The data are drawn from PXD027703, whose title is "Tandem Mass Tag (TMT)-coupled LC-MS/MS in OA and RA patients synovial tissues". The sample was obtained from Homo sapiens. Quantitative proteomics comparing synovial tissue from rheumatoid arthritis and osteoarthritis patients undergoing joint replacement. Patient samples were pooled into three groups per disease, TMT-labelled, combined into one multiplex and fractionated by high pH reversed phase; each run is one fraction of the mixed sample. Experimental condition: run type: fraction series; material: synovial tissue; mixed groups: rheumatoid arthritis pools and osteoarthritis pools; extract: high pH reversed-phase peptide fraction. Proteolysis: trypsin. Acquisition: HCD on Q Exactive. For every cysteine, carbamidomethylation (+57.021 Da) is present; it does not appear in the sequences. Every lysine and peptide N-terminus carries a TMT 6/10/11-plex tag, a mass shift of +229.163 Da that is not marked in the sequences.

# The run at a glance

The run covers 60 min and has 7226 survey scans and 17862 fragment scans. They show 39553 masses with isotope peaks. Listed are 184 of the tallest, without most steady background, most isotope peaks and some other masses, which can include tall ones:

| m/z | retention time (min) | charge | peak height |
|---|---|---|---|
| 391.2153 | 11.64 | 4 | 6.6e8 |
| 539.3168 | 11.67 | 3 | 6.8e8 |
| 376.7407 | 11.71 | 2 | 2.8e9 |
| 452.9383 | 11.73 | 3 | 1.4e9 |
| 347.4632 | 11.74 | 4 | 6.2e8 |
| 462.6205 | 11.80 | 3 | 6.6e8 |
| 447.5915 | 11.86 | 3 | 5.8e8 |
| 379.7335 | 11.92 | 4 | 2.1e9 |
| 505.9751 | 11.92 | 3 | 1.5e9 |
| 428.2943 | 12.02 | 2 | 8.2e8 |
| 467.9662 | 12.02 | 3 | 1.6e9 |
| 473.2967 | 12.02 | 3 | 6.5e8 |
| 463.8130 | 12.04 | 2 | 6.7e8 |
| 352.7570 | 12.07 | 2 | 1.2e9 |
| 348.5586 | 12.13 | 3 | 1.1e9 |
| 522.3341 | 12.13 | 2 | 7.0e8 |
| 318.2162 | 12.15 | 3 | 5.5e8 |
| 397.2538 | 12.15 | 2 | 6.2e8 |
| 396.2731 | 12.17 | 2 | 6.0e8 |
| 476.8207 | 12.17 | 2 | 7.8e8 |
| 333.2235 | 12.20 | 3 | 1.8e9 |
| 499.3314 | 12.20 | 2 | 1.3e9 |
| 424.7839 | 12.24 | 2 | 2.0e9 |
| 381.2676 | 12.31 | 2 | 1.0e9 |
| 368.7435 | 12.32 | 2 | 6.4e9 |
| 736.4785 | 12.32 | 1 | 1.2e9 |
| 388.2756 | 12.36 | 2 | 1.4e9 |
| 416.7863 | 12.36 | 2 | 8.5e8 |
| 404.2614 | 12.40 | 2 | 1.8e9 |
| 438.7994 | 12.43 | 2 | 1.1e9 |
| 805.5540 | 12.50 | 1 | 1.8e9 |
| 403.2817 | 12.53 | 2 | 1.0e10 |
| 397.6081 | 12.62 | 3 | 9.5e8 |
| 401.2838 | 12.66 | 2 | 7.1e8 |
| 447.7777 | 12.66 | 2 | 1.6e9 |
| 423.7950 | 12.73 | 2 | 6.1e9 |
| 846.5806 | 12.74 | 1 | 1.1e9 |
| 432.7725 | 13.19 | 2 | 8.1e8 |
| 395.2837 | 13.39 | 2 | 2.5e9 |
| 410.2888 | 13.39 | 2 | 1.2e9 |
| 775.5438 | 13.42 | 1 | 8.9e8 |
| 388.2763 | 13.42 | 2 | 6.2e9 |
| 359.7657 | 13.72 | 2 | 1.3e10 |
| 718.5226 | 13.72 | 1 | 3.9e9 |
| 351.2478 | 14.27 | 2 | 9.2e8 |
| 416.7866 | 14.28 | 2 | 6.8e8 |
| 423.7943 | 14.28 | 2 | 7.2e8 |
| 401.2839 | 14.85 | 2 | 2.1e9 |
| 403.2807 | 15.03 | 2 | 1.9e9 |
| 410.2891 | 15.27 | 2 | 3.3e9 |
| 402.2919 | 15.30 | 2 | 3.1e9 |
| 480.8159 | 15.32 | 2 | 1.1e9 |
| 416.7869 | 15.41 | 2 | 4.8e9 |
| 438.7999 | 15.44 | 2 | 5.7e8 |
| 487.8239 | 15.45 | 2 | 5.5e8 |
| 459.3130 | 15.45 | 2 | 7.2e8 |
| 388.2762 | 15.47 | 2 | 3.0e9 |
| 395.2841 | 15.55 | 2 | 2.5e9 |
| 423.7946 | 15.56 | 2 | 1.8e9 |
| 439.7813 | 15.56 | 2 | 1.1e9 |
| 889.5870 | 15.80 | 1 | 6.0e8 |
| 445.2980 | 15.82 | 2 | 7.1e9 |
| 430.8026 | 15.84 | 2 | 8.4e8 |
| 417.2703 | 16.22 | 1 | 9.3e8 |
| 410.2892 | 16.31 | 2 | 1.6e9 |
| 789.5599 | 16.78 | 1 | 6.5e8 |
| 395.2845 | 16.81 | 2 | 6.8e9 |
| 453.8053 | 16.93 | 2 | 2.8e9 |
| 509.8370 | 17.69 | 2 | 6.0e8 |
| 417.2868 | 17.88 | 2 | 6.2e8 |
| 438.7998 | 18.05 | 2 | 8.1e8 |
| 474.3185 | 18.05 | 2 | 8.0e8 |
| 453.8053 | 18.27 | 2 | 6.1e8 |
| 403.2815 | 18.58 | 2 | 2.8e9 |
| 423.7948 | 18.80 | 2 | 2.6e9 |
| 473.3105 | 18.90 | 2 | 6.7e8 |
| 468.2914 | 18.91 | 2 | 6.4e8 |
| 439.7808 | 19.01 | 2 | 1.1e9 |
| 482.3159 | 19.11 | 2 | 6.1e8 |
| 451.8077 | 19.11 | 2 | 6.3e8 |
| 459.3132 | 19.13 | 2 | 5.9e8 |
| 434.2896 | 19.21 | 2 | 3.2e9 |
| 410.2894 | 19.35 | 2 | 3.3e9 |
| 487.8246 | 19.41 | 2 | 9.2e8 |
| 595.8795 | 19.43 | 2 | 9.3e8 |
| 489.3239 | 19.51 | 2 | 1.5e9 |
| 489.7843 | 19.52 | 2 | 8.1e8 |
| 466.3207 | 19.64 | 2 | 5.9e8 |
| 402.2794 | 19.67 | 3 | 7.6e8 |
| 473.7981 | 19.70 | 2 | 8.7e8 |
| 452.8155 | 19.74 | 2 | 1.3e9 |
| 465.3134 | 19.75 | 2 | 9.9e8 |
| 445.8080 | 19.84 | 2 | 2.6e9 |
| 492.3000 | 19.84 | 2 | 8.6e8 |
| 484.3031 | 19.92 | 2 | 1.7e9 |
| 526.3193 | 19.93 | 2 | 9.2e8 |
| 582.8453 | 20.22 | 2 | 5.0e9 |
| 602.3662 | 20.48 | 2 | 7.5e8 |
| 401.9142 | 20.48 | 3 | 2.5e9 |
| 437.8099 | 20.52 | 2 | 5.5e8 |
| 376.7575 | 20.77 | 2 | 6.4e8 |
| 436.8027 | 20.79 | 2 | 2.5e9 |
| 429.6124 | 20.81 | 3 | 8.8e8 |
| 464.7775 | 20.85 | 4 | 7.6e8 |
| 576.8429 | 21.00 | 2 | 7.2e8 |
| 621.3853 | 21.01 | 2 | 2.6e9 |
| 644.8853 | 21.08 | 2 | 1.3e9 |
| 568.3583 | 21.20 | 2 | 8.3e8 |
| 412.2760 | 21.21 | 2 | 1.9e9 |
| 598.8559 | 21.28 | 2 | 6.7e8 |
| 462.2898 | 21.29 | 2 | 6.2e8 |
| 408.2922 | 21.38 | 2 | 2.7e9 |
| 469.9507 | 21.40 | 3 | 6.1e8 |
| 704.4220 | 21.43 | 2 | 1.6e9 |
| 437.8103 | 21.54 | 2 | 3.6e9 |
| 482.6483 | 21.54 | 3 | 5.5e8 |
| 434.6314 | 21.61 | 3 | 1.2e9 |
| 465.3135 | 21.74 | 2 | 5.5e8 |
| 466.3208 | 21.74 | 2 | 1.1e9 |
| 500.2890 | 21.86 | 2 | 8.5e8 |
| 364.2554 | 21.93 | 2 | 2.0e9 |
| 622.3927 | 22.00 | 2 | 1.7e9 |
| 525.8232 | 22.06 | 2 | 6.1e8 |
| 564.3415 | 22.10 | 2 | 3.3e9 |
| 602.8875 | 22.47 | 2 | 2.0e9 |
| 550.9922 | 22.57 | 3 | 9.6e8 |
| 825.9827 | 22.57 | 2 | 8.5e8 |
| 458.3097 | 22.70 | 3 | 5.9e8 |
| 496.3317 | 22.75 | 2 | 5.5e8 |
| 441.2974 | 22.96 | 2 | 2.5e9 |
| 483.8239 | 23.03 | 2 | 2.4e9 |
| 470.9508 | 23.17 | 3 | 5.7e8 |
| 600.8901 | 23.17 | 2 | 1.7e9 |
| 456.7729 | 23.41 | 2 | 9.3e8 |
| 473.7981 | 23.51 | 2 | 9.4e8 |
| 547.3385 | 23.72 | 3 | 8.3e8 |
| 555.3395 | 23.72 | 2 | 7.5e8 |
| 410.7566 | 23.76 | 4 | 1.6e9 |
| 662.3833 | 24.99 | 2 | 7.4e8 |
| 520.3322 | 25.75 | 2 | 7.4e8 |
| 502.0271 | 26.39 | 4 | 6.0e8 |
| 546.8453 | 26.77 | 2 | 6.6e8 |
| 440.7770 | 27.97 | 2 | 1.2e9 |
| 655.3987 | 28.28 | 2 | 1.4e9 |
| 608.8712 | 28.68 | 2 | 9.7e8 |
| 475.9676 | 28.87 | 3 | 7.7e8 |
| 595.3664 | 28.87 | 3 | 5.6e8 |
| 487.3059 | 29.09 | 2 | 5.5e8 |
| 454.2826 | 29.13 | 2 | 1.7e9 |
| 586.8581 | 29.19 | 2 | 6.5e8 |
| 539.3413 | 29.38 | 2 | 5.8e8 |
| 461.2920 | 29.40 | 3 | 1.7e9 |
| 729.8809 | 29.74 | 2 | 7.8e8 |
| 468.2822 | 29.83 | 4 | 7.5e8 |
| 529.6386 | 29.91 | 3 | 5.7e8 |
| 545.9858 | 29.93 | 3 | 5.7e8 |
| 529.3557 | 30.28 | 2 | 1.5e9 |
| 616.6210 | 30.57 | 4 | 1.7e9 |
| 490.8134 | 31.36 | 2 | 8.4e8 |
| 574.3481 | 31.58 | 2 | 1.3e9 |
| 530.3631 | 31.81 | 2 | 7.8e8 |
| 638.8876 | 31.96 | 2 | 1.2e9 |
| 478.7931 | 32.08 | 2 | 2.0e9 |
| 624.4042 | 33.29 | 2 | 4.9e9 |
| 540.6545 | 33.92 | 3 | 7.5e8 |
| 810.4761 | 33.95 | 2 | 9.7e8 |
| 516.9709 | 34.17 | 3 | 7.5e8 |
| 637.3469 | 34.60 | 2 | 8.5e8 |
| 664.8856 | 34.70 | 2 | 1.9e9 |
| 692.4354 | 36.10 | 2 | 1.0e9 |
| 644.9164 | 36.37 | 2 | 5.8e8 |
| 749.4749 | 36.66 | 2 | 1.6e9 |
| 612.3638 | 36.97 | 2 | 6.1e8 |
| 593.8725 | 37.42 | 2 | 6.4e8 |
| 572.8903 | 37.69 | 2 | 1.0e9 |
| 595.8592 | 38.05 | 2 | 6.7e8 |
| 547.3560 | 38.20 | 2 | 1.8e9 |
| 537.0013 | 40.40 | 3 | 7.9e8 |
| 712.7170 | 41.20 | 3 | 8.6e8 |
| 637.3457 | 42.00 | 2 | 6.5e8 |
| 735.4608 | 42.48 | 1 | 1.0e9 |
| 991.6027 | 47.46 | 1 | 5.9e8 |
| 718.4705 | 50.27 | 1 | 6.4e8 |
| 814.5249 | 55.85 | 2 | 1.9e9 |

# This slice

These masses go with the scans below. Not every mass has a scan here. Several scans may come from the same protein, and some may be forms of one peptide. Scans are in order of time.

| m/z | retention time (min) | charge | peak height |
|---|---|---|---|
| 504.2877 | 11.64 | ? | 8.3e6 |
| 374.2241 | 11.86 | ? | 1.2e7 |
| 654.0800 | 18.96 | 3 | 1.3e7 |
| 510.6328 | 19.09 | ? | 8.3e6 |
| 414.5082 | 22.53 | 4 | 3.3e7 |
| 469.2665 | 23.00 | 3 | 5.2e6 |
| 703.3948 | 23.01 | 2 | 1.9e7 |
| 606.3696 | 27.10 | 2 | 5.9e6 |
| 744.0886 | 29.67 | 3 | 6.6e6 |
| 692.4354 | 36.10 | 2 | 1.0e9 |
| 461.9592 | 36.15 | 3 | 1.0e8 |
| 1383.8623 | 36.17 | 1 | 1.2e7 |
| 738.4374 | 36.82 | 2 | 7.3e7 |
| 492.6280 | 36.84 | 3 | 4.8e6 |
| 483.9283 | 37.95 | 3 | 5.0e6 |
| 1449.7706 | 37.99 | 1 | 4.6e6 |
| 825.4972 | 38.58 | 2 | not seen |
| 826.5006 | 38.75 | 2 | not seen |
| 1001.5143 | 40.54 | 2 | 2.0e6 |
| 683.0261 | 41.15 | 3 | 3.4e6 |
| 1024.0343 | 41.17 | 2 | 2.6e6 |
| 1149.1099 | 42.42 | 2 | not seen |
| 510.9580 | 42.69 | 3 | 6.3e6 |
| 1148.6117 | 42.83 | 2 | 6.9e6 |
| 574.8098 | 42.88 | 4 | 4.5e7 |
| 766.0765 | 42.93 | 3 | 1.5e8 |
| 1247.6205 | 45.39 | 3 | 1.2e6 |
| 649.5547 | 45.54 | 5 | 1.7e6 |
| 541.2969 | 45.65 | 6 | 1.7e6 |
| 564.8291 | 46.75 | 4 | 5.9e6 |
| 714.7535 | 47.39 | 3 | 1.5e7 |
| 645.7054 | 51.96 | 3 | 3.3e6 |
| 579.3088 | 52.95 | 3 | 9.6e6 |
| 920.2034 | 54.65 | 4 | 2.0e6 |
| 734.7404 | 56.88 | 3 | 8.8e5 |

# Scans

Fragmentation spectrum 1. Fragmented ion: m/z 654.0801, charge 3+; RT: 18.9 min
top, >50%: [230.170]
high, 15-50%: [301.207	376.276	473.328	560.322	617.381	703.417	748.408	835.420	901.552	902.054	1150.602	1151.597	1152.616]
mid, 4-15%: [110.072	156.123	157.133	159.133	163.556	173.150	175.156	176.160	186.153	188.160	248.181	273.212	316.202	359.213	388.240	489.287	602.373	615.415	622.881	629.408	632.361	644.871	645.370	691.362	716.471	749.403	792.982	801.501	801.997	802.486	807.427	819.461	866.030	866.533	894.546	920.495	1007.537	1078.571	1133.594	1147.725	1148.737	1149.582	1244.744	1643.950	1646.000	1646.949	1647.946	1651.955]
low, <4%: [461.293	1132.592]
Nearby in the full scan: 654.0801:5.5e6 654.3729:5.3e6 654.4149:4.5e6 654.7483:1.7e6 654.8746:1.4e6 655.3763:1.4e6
Possible identities:
1. EKPSKPTEK | 90%
From: Calpastatin (CAST, P20810)
Peak annotations:
ion	m/z
whole tag	230.170
b1	359.213
y1	376.276
y7 2+	622.881
b5 2+	629.408
y4	703.417
b2	716.471
b8 2+	792.982
y8 2+	801.501
y8 2+ iso1	801.997
y6	1147.725
y7	1244.744

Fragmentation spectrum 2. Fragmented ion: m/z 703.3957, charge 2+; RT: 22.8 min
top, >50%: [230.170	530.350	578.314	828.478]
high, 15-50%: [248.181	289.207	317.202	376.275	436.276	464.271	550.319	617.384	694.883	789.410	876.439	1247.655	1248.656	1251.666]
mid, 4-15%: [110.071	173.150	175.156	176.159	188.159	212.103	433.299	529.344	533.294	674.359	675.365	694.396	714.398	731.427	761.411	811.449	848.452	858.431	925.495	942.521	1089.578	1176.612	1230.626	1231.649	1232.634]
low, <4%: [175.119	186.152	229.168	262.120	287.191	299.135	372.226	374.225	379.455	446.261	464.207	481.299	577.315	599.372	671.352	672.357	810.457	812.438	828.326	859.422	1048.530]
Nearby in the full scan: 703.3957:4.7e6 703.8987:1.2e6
Possible identities:
1. SFNPNSPGK | 99%
From: Serum paraoxonase/arylesterase 1 (PON1, P27169)
Peak annotations:
ion	m/z
internal-NP	212.103
whole tag	230.170
internal-FN	262.120
a1	289.207
internal-PNS	299.135
b1	317.202
y1	376.275
y2	433.299
a2	436.276
b2-H2O	446.261
b2	464.271
y3	530.350
a3	550.319
b3	578.314
y4-H2O	599.372
y4	617.384
b4	675.365
precursor-H2O 2+	694.396
precursor-NH3 2+	694.883
y5-NH3	714.398
y5	731.427
a5	761.411
b5	789.410
y6-NH3	811.449
y6	828.478
a6	848.452
b6-H2O	858.431
b6-NH3	859.422
b6	876.439
y7-NH3	925.495
y7	942.521

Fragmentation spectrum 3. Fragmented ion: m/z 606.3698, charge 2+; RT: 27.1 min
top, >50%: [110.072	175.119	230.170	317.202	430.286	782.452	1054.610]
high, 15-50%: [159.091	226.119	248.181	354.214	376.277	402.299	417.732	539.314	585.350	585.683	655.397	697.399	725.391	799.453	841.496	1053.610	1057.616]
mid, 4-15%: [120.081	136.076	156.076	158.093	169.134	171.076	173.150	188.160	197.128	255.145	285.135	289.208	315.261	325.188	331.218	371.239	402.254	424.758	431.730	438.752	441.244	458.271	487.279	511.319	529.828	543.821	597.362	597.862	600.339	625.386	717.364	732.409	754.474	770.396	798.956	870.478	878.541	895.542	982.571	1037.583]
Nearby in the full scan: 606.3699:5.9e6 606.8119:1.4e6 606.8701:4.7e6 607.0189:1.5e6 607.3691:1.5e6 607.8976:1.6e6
Possible identities:
1. SIPQVSPVR | 99%
From: Carboxypeptidase N catalytic chain (CPN1, P15169)
Peak annotations:
ion	m/z
y1-NH3	158.093
y1	175.119
whole tag	230.170
a1	289.208
b1	317.202
internal-PQV	325.188
y3-NH3	354.214
y3	371.239
b2	430.286
y4-NH3	441.244
y4	458.271
precursor-H2O 2+	597.362
precursor-H2O 2+ iso1	597.862
b4	655.397
y7	782.452
b6	841.496
y8	895.542

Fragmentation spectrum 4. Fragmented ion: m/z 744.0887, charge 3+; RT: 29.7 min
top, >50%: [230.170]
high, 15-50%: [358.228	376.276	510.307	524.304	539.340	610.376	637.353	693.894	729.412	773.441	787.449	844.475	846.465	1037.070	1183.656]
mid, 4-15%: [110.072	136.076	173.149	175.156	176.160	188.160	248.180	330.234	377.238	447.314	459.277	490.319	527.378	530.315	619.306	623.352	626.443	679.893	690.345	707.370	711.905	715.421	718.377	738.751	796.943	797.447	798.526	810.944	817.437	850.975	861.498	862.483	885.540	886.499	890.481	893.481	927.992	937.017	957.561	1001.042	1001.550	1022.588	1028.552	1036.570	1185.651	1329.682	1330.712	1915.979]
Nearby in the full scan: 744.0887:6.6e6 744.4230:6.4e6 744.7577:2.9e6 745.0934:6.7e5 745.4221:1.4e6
Possible identities:
1. QTACKPEIAYAYK | 99%
From: Complement C5 (C5, P01031)
Peak annotations:
ion	m/z
immonium Y	136.076
whole tag	230.170
a1	330.234
b1	358.228
y1	376.276
b2	459.277
b5 2+	524.304
b3	530.315
y2	539.340
y3	610.376
b7 2+	637.353
b4	690.345
b8 2+	693.894
b9 2+	729.412
y4	773.441
b10 2+	810.944
y5	844.475
b11 2+	846.465
y10 2+	850.975
y11 2+	886.499
b12 2+	927.992
y12 2+	937.017
y6	957.561
y8	1183.656

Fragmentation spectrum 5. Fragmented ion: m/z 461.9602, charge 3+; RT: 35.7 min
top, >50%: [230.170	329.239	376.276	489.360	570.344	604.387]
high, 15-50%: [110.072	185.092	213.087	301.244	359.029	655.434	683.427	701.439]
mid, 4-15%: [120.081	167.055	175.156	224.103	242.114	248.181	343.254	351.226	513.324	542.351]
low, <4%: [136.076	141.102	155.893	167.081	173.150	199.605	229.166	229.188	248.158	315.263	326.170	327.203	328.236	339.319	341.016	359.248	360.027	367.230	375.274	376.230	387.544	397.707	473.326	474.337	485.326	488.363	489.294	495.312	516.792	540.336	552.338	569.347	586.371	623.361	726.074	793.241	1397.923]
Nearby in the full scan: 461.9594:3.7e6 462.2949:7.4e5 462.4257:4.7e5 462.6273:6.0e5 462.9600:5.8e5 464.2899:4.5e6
Possible identities:
1. VPSGLPDLK | 99%
From: Biglycan (BGN, P21810)
Peak annotations:
ion	m/z
internal-PS-H2O	167.081
internal-PS	185.092
internal-PD	213.087
internal-PSG-H2O	224.103
whole tag	230.170
internal-PSG	242.114
a1	301.244
internal-LPD	326.170
b1	329.239
y4 2+	351.226
y1-NH3	359.248
y1	376.276
a3	485.326
y2	489.360
b3-H2O	495.312
b3	513.324
a4	542.351
b4-H2O	552.338
b4	570.344
y3-H2O	586.371
y3	604.387
a5	655.434
b5	683.427
y4	701.439

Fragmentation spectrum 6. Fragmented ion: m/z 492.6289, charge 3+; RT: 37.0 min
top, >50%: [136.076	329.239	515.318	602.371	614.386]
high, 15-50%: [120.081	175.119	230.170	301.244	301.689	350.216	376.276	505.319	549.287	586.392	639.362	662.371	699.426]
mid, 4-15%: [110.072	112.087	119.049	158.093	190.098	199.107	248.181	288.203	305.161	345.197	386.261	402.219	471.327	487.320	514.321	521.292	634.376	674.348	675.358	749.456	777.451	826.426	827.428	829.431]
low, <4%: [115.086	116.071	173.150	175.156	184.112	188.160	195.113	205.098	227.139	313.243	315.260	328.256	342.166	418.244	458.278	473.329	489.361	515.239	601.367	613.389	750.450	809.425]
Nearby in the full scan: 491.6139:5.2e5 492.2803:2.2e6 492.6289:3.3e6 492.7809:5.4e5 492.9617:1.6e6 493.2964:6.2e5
Possible identities:
1. VWVYPPEK | 99%
From: Hemopexin (HPX, P02790)
Peak annotations:
ion	m/z
immonium Y	136.076
internal-PP	195.113
whole tag	230.170
a1	301.244
y3 2+	301.689
b1	329.239
y4 2+	350.216
y1	376.276
a2	487.320
y2	505.319
b2	515.318
a3	586.392
y3	602.371
b3	614.386
y4	699.426
a4	749.456
b4	777.451

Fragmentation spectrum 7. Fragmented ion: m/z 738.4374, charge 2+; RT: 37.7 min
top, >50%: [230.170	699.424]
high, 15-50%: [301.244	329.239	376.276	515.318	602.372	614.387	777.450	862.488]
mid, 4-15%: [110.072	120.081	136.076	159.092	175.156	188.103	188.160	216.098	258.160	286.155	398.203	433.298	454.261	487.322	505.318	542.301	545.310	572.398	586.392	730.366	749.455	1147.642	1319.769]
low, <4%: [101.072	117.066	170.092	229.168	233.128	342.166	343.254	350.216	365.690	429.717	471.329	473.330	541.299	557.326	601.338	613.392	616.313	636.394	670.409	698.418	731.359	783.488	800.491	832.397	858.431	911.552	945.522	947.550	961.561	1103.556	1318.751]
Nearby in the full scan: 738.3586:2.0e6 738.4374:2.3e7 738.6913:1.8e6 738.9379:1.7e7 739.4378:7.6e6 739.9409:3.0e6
Same neutral mass as scan 6, at another charge. Shared peaks include scan 6's b2, b3, b4, y1, y2, y3, y4 and y4 2+.
Possible identities:
1. VWVYPPEK | 99%
From: Hemopexin (HPX, P02790)
Peak annotations:
ion	m/z
immonium Y	136.076
immonium W	159.092
whole tag	230.170
internal-WV-CO	258.160
internal-WV	286.155
a1	301.244
b1	329.239
y4 2+	350.216
y1	376.276
a2	487.322
y2	505.318
b2	515.318
a3	586.392
y3	602.372
b3	614.387
y4	699.424
a4	749.455
b4	777.450
y5	862.488
y6	961.561
y7	1147.642

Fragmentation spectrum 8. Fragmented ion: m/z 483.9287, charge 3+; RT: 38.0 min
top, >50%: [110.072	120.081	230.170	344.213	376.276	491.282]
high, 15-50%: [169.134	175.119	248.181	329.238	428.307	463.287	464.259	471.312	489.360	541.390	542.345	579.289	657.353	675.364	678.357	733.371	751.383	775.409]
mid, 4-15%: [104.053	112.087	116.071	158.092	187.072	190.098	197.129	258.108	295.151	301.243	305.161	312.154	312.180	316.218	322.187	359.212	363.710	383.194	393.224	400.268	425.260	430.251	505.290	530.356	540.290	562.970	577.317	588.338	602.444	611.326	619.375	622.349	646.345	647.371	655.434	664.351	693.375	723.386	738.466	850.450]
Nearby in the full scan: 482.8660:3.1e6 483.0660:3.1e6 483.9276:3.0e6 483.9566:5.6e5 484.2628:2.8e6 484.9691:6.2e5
Possible identities:
1. NFPSPVDAAFR | 99%
From: Hemopexin (HPX, P02790)
Peak annotations:
ion	m/z
immonium R-NH3	112.087
immonium F	120.081
y1-NH3	158.092
internal-PV-CO	169.134
y1	175.119
internal-DA	187.072
internal-PV	197.129
whole tag	230.170
internal-DAA	258.108
y2-NH3	305.161
internal-PVD	312.154
a1	316.218
y2	322.187
b1	344.213
internal-PVDA	383.194
y3	393.224
a2	463.287
y4	464.259
b2	491.282
y5	579.289
b3	588.338
a4	647.371
b4-H2O	657.353
b4	675.364
y6	678.357
y7	775.409

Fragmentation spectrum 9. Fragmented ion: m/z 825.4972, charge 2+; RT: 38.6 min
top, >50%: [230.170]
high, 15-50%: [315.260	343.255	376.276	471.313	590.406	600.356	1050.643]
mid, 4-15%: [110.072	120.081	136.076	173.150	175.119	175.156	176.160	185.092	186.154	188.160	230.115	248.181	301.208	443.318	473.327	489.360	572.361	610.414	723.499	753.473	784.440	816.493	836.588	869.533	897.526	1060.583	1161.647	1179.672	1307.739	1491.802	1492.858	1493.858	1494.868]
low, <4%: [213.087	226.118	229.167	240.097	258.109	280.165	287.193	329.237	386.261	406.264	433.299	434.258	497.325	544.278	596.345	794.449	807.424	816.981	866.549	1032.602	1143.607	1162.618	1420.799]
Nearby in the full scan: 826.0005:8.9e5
Possible identities:
1. LQEPSLYTIK | 99%
From: Coatomer subunit zeta-2 (COPZ2, Q9P299)
Peak annotations:
ion	m/z
immonium Y	136.076
internal-PS	185.092
internal-QE-CO	230.115
whole tag	230.170
internal-QE-H2O	240.097
internal-QE	258.109
a1	315.260
b1	343.255
y1	376.276
a2	443.318
b2	471.313
y2	489.360
a3	572.361
y3	590.406
b3	600.356
y4	753.473
b5	784.440
precursor-H2O 2+	816.493
precursor-NH3 2+	816.981
y5	866.549
a6	869.533
b6	897.526
y7	1050.643
b7	1060.583
b8	1161.647
y8	1179.672
y9	1307.739

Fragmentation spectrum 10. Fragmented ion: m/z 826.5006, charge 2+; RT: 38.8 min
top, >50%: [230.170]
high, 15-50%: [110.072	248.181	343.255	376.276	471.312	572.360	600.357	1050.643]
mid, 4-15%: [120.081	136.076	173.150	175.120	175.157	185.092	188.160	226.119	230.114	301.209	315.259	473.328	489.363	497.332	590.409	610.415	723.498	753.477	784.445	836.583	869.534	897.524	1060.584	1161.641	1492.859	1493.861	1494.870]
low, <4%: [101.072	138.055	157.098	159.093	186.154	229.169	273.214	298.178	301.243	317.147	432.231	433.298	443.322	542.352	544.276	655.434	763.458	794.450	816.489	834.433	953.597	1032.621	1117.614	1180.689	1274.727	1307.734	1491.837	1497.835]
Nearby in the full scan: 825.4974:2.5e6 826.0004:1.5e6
Possible identities:
1. LQEPSLYTIK at M+2 | 99%
From: Coatomer subunit zeta-2 (COPZ2, Q9P299)
Peak annotations:
ion	m/z
immonium Q	101.072
immonium Y	136.076
internal-PS-CO	157.098
internal-PS	185.092
whole tag	230.170
internal-PSL	298.178
a1	315.259
b1	343.255
y1	376.276
a2	443.322
b2	471.312
y2	489.363
a3	572.360
y3	590.409
b3	600.357
y4	753.477
b5	784.445
precursor-H2O 2+	816.489
a6	869.534
b6	897.524
y6	953.597
y7-H2O	1032.621
y7	1050.643
b7	1060.584
b8	1161.641
b9	1274.727
y9	1307.734

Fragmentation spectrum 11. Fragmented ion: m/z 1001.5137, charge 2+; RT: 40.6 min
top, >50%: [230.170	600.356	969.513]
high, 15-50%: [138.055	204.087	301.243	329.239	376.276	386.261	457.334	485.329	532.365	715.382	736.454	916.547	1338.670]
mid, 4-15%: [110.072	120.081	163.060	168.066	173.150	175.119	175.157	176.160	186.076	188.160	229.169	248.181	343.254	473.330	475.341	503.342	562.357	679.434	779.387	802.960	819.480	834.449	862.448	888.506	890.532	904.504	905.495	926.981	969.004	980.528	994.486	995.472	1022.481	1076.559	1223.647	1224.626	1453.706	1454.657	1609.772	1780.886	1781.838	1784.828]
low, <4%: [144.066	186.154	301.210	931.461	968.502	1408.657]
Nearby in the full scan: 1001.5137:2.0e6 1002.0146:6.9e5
Possible identities:
1. VGVN(+0.98)DFCPM(+15.99)GFGVK | 80%
2. VGVN(+0.98)DFCP(+15.99)MGFGVK | 15%
From: Biglycan (BGN, P21810)
Peak annotations (first sequence):
ion	m/z
immonium F	120.081
whole tag	230.170
a1	301.243
b1	329.239
y1	376.276
b2	386.261
a3	457.334
y2	475.341
b3	485.329
y3	532.365
b4	600.356
y4	679.434
b5	715.382
y5	736.454
b6	862.448
y7-CH4SO	916.547
precursor-CH4SO 2+	969.513
a7	994.486
b7	1022.481
y9-CH4SO	1223.647
y10-CH4SO	1338.670
y11-CH4SO	1453.706

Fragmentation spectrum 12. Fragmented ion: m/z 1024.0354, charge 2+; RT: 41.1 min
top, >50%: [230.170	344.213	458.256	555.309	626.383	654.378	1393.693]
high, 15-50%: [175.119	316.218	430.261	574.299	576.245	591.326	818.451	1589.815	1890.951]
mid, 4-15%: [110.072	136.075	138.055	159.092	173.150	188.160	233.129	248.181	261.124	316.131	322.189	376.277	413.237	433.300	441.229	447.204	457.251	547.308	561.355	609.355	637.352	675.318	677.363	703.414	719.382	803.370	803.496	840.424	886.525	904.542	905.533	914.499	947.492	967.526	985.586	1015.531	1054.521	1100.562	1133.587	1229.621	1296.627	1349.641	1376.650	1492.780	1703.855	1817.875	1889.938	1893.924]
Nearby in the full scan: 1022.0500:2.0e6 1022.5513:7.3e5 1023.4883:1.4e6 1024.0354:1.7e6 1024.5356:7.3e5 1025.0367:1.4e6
Possible identities:
1. NNPVPYWEVQPATFR | 99%
From: Biglycan (BGN, P21810)
Peak annotations:
ion	m/z
immonium Y	136.075
immonium W	159.092
y1	175.119
whole tag	230.170
internal-PY-CO	233.129
internal-PY	261.124
internal-WE	316.131
a1	316.218
y2	322.189
b1	344.213
a2	430.261
b2-NH3	441.229
internal-PYW	447.204
b2	458.256
b3	555.309
y5-NH3	574.299
internal-PYWE	576.245
y5	591.326
a4	626.383
b4-NH3	637.352
b4	654.378
internal-PYWEV	675.318
y6	719.382
internal-PYWEVQ	803.370
y7	818.451
b6	914.499
y8	947.492
precursor-NH3 2+	1015.531
b7	1100.562
y9	1133.587
b8	1229.621
y10	1296.627
y11-NH3	1376.650
y11	1393.693
y13	1589.815
y14	1703.855

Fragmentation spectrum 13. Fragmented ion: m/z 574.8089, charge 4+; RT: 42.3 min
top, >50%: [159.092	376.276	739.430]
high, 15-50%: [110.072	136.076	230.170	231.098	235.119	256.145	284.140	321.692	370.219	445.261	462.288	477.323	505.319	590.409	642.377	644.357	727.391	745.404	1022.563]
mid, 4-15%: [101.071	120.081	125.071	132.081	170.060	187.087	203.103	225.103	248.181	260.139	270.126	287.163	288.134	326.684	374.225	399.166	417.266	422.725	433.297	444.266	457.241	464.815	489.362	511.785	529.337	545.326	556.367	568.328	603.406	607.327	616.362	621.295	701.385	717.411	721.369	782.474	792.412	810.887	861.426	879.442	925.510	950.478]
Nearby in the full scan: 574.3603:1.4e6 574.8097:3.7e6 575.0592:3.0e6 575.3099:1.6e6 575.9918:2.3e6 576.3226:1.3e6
Possible identities:
1. SGAQATWTELPWPHEK | 99%
From: Hemopexin (HPX, P02790)
Peak annotations:
ion	m/z
immonium Q	101.071
immonium H	110.072
immonium W	159.092
internal-TE-CO	203.103
whole tag	230.170
internal-TE	231.098
internal-PH	235.119
internal-PW-CO	256.145
internal-TW-CO	260.139
internal-TW-H2O	270.126
internal-PW	284.140
internal-TW	288.134
y3 2+	321.692
y4 2+	370.219
b2	374.225
y1	376.276
a3	417.266
b3	445.261
y2	505.319
y6 2+	511.785
y7 2+	568.328
a5	616.362
y3	642.377
b5	644.357
a6	717.411
b6-H2O	727.391
y4	739.430
b6	745.404
y5	925.510
y6	1022.563

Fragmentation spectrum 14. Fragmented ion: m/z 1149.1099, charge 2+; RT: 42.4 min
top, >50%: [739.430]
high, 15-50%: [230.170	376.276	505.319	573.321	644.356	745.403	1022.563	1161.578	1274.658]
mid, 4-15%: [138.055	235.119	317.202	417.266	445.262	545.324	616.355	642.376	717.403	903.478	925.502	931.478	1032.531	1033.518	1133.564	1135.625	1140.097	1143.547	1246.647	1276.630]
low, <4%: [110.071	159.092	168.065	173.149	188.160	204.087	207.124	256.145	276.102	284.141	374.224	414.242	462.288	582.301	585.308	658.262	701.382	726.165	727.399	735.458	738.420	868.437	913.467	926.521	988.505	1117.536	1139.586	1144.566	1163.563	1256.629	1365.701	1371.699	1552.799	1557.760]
Possible identities:
1. SGAQATWTELPWPHEK at M+1 | 99%
From: Hemopexin (HPX, P02790)
Peak annotations:
ion	m/z
immonium H	110.071
immonium W	159.092
internal-PH-CO	207.124
whole tag	230.170
internal-PH	235.119
internal-PW-CO	256.145
internal-PW	284.141
b1	317.202
b2	374.224
y1	376.276
a3	417.266
b3	445.262
y2	505.319
a4	545.324
b4	573.321
y3	642.376
b5	644.356
b6-H2O	727.399
y4	739.430
b6	745.403
b7-H2O	913.467
y5	925.502
b7	931.478
y6	1022.563
b8	1032.531
precursor-NH3 2+	1140.097
b9	1161.578
b10	1274.658
b11	1371.699

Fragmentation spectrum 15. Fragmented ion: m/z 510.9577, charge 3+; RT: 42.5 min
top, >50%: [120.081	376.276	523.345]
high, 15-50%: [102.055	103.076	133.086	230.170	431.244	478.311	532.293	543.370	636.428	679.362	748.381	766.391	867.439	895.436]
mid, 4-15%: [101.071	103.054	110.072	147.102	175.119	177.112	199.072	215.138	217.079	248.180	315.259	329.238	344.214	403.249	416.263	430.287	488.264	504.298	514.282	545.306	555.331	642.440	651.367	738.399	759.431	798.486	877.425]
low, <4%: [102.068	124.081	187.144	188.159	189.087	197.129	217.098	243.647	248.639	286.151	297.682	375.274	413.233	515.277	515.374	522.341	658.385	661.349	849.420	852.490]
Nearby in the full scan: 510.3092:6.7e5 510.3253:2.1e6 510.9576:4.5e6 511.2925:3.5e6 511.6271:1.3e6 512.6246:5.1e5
Possible identities:
1. NSTFSEIFK | 99%
From: Transketolase (TKT, P29401)
Peak annotations:
ion	m/z
immonium E	102.055
immonium F	120.081
internal-ST	189.087
whole tag	230.170
b1	344.214
y1	376.276
a2	403.249
b2-H2O	413.233
b2	431.244
a3	504.298
b3-H2O	514.282
y2	523.345
b3	532.293
y3	636.428
a4	651.367
b4-H2O	661.349
b4	679.362
a5	738.399
b5-H2O	748.381
b5	766.391
a6	867.439
b6-H2O	877.425
b6	895.436

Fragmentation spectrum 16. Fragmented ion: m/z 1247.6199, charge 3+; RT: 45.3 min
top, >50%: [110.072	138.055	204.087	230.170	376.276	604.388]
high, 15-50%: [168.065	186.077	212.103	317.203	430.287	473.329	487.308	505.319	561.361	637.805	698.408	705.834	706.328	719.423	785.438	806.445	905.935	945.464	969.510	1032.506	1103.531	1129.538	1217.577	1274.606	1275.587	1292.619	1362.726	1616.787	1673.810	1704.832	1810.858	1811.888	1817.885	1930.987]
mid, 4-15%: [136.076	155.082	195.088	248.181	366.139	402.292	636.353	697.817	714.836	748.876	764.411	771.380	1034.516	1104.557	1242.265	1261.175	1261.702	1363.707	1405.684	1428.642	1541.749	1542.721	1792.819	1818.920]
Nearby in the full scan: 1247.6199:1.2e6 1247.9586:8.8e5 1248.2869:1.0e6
Possible identities:
1. SLGPNSCSANGPGLYLIHGPNLYCYSDVEK | 99%
From: Hemopexin (HPX, P02790)
Peak annotations:
ion	m/z
immonium H	110.072
immonium Y	136.076
internal-GP	155.082
internal-HG	195.088
internal-PN	212.103
whole tag	230.170
b1	317.203
y1	376.276
a2	402.292
b2	430.287
b3	487.308
y2	505.319
y3	604.388
y8-H2O 2+	637.805
b5	698.408
y4	719.423
b6	785.438
y5	806.445
y13 2+	905.935
b7	945.464
y6	969.510
b8	1032.506
b18 2+	1034.516
b9	1103.531
y7	1129.538
b10	1217.577
b11	1274.606
y8-NH3	1275.587
y8	1292.619
y9	1405.684
b14	1541.749
y11	1616.787
y12	1673.810
b15	1704.832
y13	1810.858
b16	1817.885
b17	1930.987

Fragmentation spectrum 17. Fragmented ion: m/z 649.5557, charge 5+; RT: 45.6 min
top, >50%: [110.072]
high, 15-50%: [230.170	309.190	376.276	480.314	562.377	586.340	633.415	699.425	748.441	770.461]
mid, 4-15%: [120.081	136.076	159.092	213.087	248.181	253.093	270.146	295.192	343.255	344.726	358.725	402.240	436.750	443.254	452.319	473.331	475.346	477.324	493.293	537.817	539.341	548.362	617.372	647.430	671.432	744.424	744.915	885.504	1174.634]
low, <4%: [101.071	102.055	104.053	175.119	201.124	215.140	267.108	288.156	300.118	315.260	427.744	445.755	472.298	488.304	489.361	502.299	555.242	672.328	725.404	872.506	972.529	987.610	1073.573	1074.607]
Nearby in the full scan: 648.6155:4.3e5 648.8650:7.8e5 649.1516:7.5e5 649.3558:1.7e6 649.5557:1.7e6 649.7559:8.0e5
Possible identities:
1. LHHVSSLAWLDEHTLVTTSHDASVK at M+2 | 99%
From: WD repeat-containing protein 1 (WDR1, O75083)
Peak annotations:
ion	m/z
immonium E	102.055
immonium H	110.072
immonium W	159.092
internal-SL	201.124
internal-TL	215.140
whole tag	230.170
internal-HD	253.093
internal-EH	267.108
internal-SSL-H2O	270.146
internal-SSL	288.156
b3 2+	309.190
a1	315.260
b1	343.255
b4 2+	358.725
y1	376.276
b5 2+	402.240
b6-H2O 2+	436.750
y6 2+	443.254
b6 2+	445.755
a2	452.319
y2	475.346
b2	480.314
b7-H2O 2+	493.293
b7 2+	502.299
b8 2+	537.817
y3	562.377
b3	617.372
y4	633.415
y12 2+	744.424
b11 2+	744.915
y5	748.441
y6	885.504
y7	972.529
y8	1073.573
y9	1174.634

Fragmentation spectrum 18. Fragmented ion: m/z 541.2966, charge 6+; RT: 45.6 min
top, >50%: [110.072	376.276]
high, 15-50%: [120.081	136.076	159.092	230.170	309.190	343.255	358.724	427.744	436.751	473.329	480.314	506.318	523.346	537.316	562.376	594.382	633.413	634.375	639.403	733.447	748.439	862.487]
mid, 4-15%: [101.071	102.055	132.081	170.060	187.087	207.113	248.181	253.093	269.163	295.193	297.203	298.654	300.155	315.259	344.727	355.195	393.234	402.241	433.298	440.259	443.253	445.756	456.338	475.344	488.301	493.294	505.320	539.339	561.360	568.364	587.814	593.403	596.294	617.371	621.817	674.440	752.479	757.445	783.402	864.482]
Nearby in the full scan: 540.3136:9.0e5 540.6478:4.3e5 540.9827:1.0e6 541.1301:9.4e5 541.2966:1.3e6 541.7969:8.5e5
Possible identities:
1. LHHVSSLAWLDEHTLVTTSHDASVK at M+1 | 99%
From: WD repeat-containing protein 1 (WDR1, O75083)
Peak annotations:
ion	m/z
immonium E	102.055
immonium H	110.072
immonium W	159.092
whole tag	230.170
internal-HD	253.093
b3 2+	309.190
a1	315.259
b1	343.255
b4 2+	358.724
y1	376.276
b5-H2O 2+	393.234
b5 2+	402.241
b6-H2O 2+	436.751
y6 2+	443.253
b6 2+	445.756
y2	475.344
b2	480.314
b7-H2O 2+	493.294
y3	562.376
y9 2+	587.814
b3	617.371
y4	633.413
y5	748.439

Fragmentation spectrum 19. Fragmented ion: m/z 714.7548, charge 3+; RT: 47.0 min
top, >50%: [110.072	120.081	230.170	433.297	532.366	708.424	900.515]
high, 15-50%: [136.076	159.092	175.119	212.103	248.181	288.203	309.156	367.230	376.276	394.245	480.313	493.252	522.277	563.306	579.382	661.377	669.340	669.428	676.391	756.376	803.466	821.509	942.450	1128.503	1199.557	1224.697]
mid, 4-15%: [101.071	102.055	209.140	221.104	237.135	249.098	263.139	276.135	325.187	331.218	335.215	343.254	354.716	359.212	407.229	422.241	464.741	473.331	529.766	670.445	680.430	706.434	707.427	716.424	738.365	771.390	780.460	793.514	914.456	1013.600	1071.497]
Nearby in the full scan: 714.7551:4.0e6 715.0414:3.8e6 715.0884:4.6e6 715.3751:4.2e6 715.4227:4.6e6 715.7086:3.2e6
Possible identities:
1. HLVEIPPNLPSSLVELR | 99%
From: Biglycan (BGN, P21810)
Peak annotations:
ion	m/z
immonium E	102.055
immonium H	110.072
y1	175.119
whole tag	230.170
y2	288.203
internal-PPN	309.156
internal-PNL	325.187
b4 2+	354.716
b1	367.230
internal-IPPN	422.241
b2	480.313
b3	579.382
y12 2+	661.377
a4	680.430
b4	708.424
y6	716.424
a5	793.514
y7	803.466
b5	821.509
y8	900.515
y9	1013.600
y11	1224.697

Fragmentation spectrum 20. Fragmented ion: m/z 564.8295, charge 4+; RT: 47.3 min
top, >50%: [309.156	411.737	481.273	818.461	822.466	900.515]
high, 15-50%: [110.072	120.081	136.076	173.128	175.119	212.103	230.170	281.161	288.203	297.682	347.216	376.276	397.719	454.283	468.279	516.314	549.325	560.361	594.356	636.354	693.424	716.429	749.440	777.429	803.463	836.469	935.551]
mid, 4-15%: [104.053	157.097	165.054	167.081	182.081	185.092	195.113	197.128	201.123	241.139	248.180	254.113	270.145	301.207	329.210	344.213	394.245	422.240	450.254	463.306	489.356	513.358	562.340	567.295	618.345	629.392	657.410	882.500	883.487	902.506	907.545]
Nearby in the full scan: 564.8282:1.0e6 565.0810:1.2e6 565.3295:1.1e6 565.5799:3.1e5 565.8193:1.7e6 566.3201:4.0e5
Compared with scan 19, this peptide measures about 114.05 Da heavier. Shared peaks include scan 19's y1, y2, y6, y7 and y8. Shifted by that mass, divided by the ion's charge: that scan's b1 to 481.273 (b2 here), b2 to 594.356 (b3 here), b3 to 693.424 (b4 here), b4 to 822.466 (b5 here), b4 2+ to 411.737 (b5 2+ here).
Possible identities:
1. NHLVEIPPNLPSSLVELR | 99%
From: Biglycan (BGN, P21810)
Peak annotations:
ion	m/z
immonium H	110.072
internal-PS-CO	157.097
internal-PS-H2O	167.081
internal-SL-CO	173.128
y1	175.119
internal-PS	185.092
internal-PP	195.113
internal-SL	201.123
internal-PN	212.103
whole tag	230.170
b2 2+	241.139
y2	288.203
b3 2+	297.682
internal-PPN	309.156
b1	344.213
b4 2+	347.216
b5 2+	411.737
internal-IPPN	422.240
b6 2+	468.279
b2	481.273
y4	516.314
b3	594.356
y5	629.392
b4	693.424
y6	716.429
y7	803.463
b5	822.466
y8-H2O	882.500
y8-NH3	883.487
y8	900.515
b6	935.551

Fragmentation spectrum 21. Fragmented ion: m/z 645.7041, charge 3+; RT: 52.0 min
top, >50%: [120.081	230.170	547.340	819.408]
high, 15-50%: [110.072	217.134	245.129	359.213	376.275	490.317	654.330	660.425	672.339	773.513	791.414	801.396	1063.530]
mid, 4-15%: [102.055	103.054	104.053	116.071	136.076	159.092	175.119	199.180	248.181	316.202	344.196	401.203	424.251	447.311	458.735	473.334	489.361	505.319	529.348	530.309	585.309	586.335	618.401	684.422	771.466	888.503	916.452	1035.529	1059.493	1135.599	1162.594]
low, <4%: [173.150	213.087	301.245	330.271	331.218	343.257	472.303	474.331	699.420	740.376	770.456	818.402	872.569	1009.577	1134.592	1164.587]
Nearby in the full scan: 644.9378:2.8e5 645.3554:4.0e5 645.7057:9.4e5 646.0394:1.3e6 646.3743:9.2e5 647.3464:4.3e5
Possible identities:
1. EPESFPFVILGNK | 99%
From: Ras-related protein Rab-9A (RAB9A, P51151)
Peak annotations:
ion	m/z
immonium E	102.055
immonium F	120.081
internal-FP-CO	217.134
whole tag	230.170
internal-FP	245.129
a1	331.218
internal-PFV	344.196
b1	359.213
y1	376.275
y2	490.317
y3-NH3	530.309
y3	547.340
b3	585.309
b4-H2O	654.330
y4	660.425
b4	672.339
y5	773.513
a5	791.414
b5-H2O	801.396
b5	819.408
y6	872.569
b6	916.452
a7	1035.529
b7	1063.530
b8	1162.594

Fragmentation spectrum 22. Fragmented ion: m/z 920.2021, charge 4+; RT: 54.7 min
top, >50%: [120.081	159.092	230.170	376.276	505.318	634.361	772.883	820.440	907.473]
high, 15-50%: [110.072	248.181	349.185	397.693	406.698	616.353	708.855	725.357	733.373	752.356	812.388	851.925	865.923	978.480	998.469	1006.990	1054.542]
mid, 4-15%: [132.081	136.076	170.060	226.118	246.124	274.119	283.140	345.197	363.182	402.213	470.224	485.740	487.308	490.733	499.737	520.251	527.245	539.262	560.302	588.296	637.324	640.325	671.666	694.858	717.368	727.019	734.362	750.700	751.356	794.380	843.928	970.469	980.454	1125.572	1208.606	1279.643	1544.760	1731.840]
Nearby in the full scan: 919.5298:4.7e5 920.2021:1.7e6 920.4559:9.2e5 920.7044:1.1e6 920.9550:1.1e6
Possible identities:
1. DGWHSWPIAHQWPQGPSAVDAAFSWEEK | 99%
From: Hemopexin (HPX, P02790)
Peak annotations:
ion	m/z
immonium H	110.072
immonium F	120.081
immonium W	159.092
internal-PQ	226.118
whole tag	230.170
internal-SW-CO	246.124
internal-SW	274.119
internal-PQG	283.140
b1	345.197
b4 2+	363.182
y1	376.276
b5-H2O 2+	397.693
b5 2+	406.698
internal-PSAVD	470.224
y2-H2O	487.308
b6-H2O 2+	490.733
b6 2+	499.737
y2	505.318
b7-H2O 2+	539.262
a3	560.302
b3	588.296
y3-H2O	616.353
y3	634.361
b9 2+	640.325
b15 3+	671.666
b10 2+	708.855
b4	725.357
internal-PIAHQW	733.373
b11 2+	772.883
b5-H2O	794.380
b5	812.388
y4	820.440
b12 2+	865.923
y5	907.473
a6	970.469
b14 2+	978.480
b6-H2O	980.454
b6	998.469
b15 2+	1006.990
y6	1054.542
y7	1125.572
b8	1208.606
b9	1279.643
b11	1544.760

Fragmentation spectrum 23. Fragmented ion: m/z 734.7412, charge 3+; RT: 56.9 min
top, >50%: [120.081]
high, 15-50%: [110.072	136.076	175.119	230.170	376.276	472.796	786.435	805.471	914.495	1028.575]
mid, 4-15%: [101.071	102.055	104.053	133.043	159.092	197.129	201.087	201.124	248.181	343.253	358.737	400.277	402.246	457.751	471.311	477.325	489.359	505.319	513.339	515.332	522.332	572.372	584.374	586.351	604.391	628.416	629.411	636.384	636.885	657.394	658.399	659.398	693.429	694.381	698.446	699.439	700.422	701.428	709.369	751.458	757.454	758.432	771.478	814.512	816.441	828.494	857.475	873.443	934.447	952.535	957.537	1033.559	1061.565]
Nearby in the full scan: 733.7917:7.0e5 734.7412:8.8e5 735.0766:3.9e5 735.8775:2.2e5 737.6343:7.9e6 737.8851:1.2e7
Possible identities:
1. AVWAEAGFLAEAELLNLR | 99%
From: Transketolase (TKT, P29401)
Peak annotations:
ion	m/z
immonium E	102.055
immonium F	120.081
immonium W	159.092
y1	175.119
whole tag	230.170
b2	400.277
y3	402.246
y4	515.332
b3	586.351
y5	628.416
b4	657.394
y6	757.454
b5	786.435
y7	828.494
b6	857.475
b7	914.495
y8	957.537
y9	1028.575
b8	1061.565

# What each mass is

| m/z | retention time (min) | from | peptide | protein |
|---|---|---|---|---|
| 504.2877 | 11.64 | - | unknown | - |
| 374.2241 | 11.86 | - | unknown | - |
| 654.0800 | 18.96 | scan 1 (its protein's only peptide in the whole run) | EKPSKPTEK | CAST (rests on one peptide) |
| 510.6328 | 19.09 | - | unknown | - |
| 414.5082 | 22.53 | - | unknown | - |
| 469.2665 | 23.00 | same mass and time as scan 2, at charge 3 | SFNPNSPGK | PON1 |
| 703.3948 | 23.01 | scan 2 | SFNPNSPGK | PON1 |
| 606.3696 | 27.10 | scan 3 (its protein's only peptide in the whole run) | SIPQVSPVR | CPN1 (rests on one peptide) |
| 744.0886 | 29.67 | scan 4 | QTACKPEIAYAYK | C5 |
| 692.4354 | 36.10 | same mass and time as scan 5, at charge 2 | VPSGLPDLK | BGN |
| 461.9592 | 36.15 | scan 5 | VPSGLPDLK | BGN |
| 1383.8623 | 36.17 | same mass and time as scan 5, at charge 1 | VPSGLPDLK | BGN |
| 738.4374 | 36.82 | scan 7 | VWVYPPEK | HPX |
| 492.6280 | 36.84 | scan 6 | VWVYPPEK | HPX |
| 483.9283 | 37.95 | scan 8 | NFPSPVDAAFR | HPX |
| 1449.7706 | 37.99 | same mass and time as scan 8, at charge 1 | NFPSPVDAAFR | HPX |
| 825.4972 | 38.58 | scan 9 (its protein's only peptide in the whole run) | LQEPSLYTIK | COPZ2 (rests on one peptide) |
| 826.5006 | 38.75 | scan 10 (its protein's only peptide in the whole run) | LQEPSLYTIK at M+2 | COPZ2 (rests on one peptide) |
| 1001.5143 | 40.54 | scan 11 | VGVN(+0.98)DFCPM(+15.99)GFGVK (site uncertain) | BGN |
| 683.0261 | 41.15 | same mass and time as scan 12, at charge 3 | NNPVPYWEVQPATFR | BGN |
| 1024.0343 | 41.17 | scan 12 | NNPVPYWEVQPATFR | BGN |
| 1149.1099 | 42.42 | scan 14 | SGAQATWTELPWPHEK at M+1 | HPX |
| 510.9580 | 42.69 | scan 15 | NSTFSEIFK | TKT |
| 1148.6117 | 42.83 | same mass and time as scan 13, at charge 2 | SGAQATWTELPWPHEK | HPX |
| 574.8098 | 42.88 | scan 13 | SGAQATWTELPWPHEK | HPX |
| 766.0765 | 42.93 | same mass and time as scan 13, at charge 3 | SGAQATWTELPWPHEK | HPX |
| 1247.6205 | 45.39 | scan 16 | SLGPNSCSANGPGLYLIHGPNLYCYSDVEK | HPX |
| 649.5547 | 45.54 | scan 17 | LHHVSSLAWLDEHTLVTTSHDASVK at M+2 | WDR1 |
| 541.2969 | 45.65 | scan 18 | LHHVSSLAWLDEHTLVTTSHDASVK at M+1 | WDR1 |
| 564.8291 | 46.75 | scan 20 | NHLVEIPPNLPSSLVELR | BGN |
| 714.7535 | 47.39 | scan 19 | HLVEIPPNLPSSLVELR | BGN |
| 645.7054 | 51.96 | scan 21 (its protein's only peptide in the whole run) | EPESFPFVILGNK | RAB9A (rests on one peptide) |
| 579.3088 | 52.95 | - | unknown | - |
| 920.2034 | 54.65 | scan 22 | DGWHSWPIAHQWPQGPSAVDAAFSWEEK | HPX |
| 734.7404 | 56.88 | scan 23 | AVWAEAGFLAEAELLNLR | TKT |

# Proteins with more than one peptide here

- Scans 5, 11, 12, 19 and 20: 5 peptides of Biglycan (BGN, P21810). These scans cover residues 148-165, 292-300, 315-328 and 339-353 of its 368 residues.
- Scans 6, 7, 8, 13, 14, 16 and 22: 5 peptides of Hemopexin (HPX, P02790). These scans cover residues 92-102, 116-123, 290-317, 387-402 and 412-441 of its 462 residues.
- Scans 15 and 23: 2 peptides of Transketolase (TKT, P29401). These scans cover residues 84-101 and 344-352 of its 623 residues.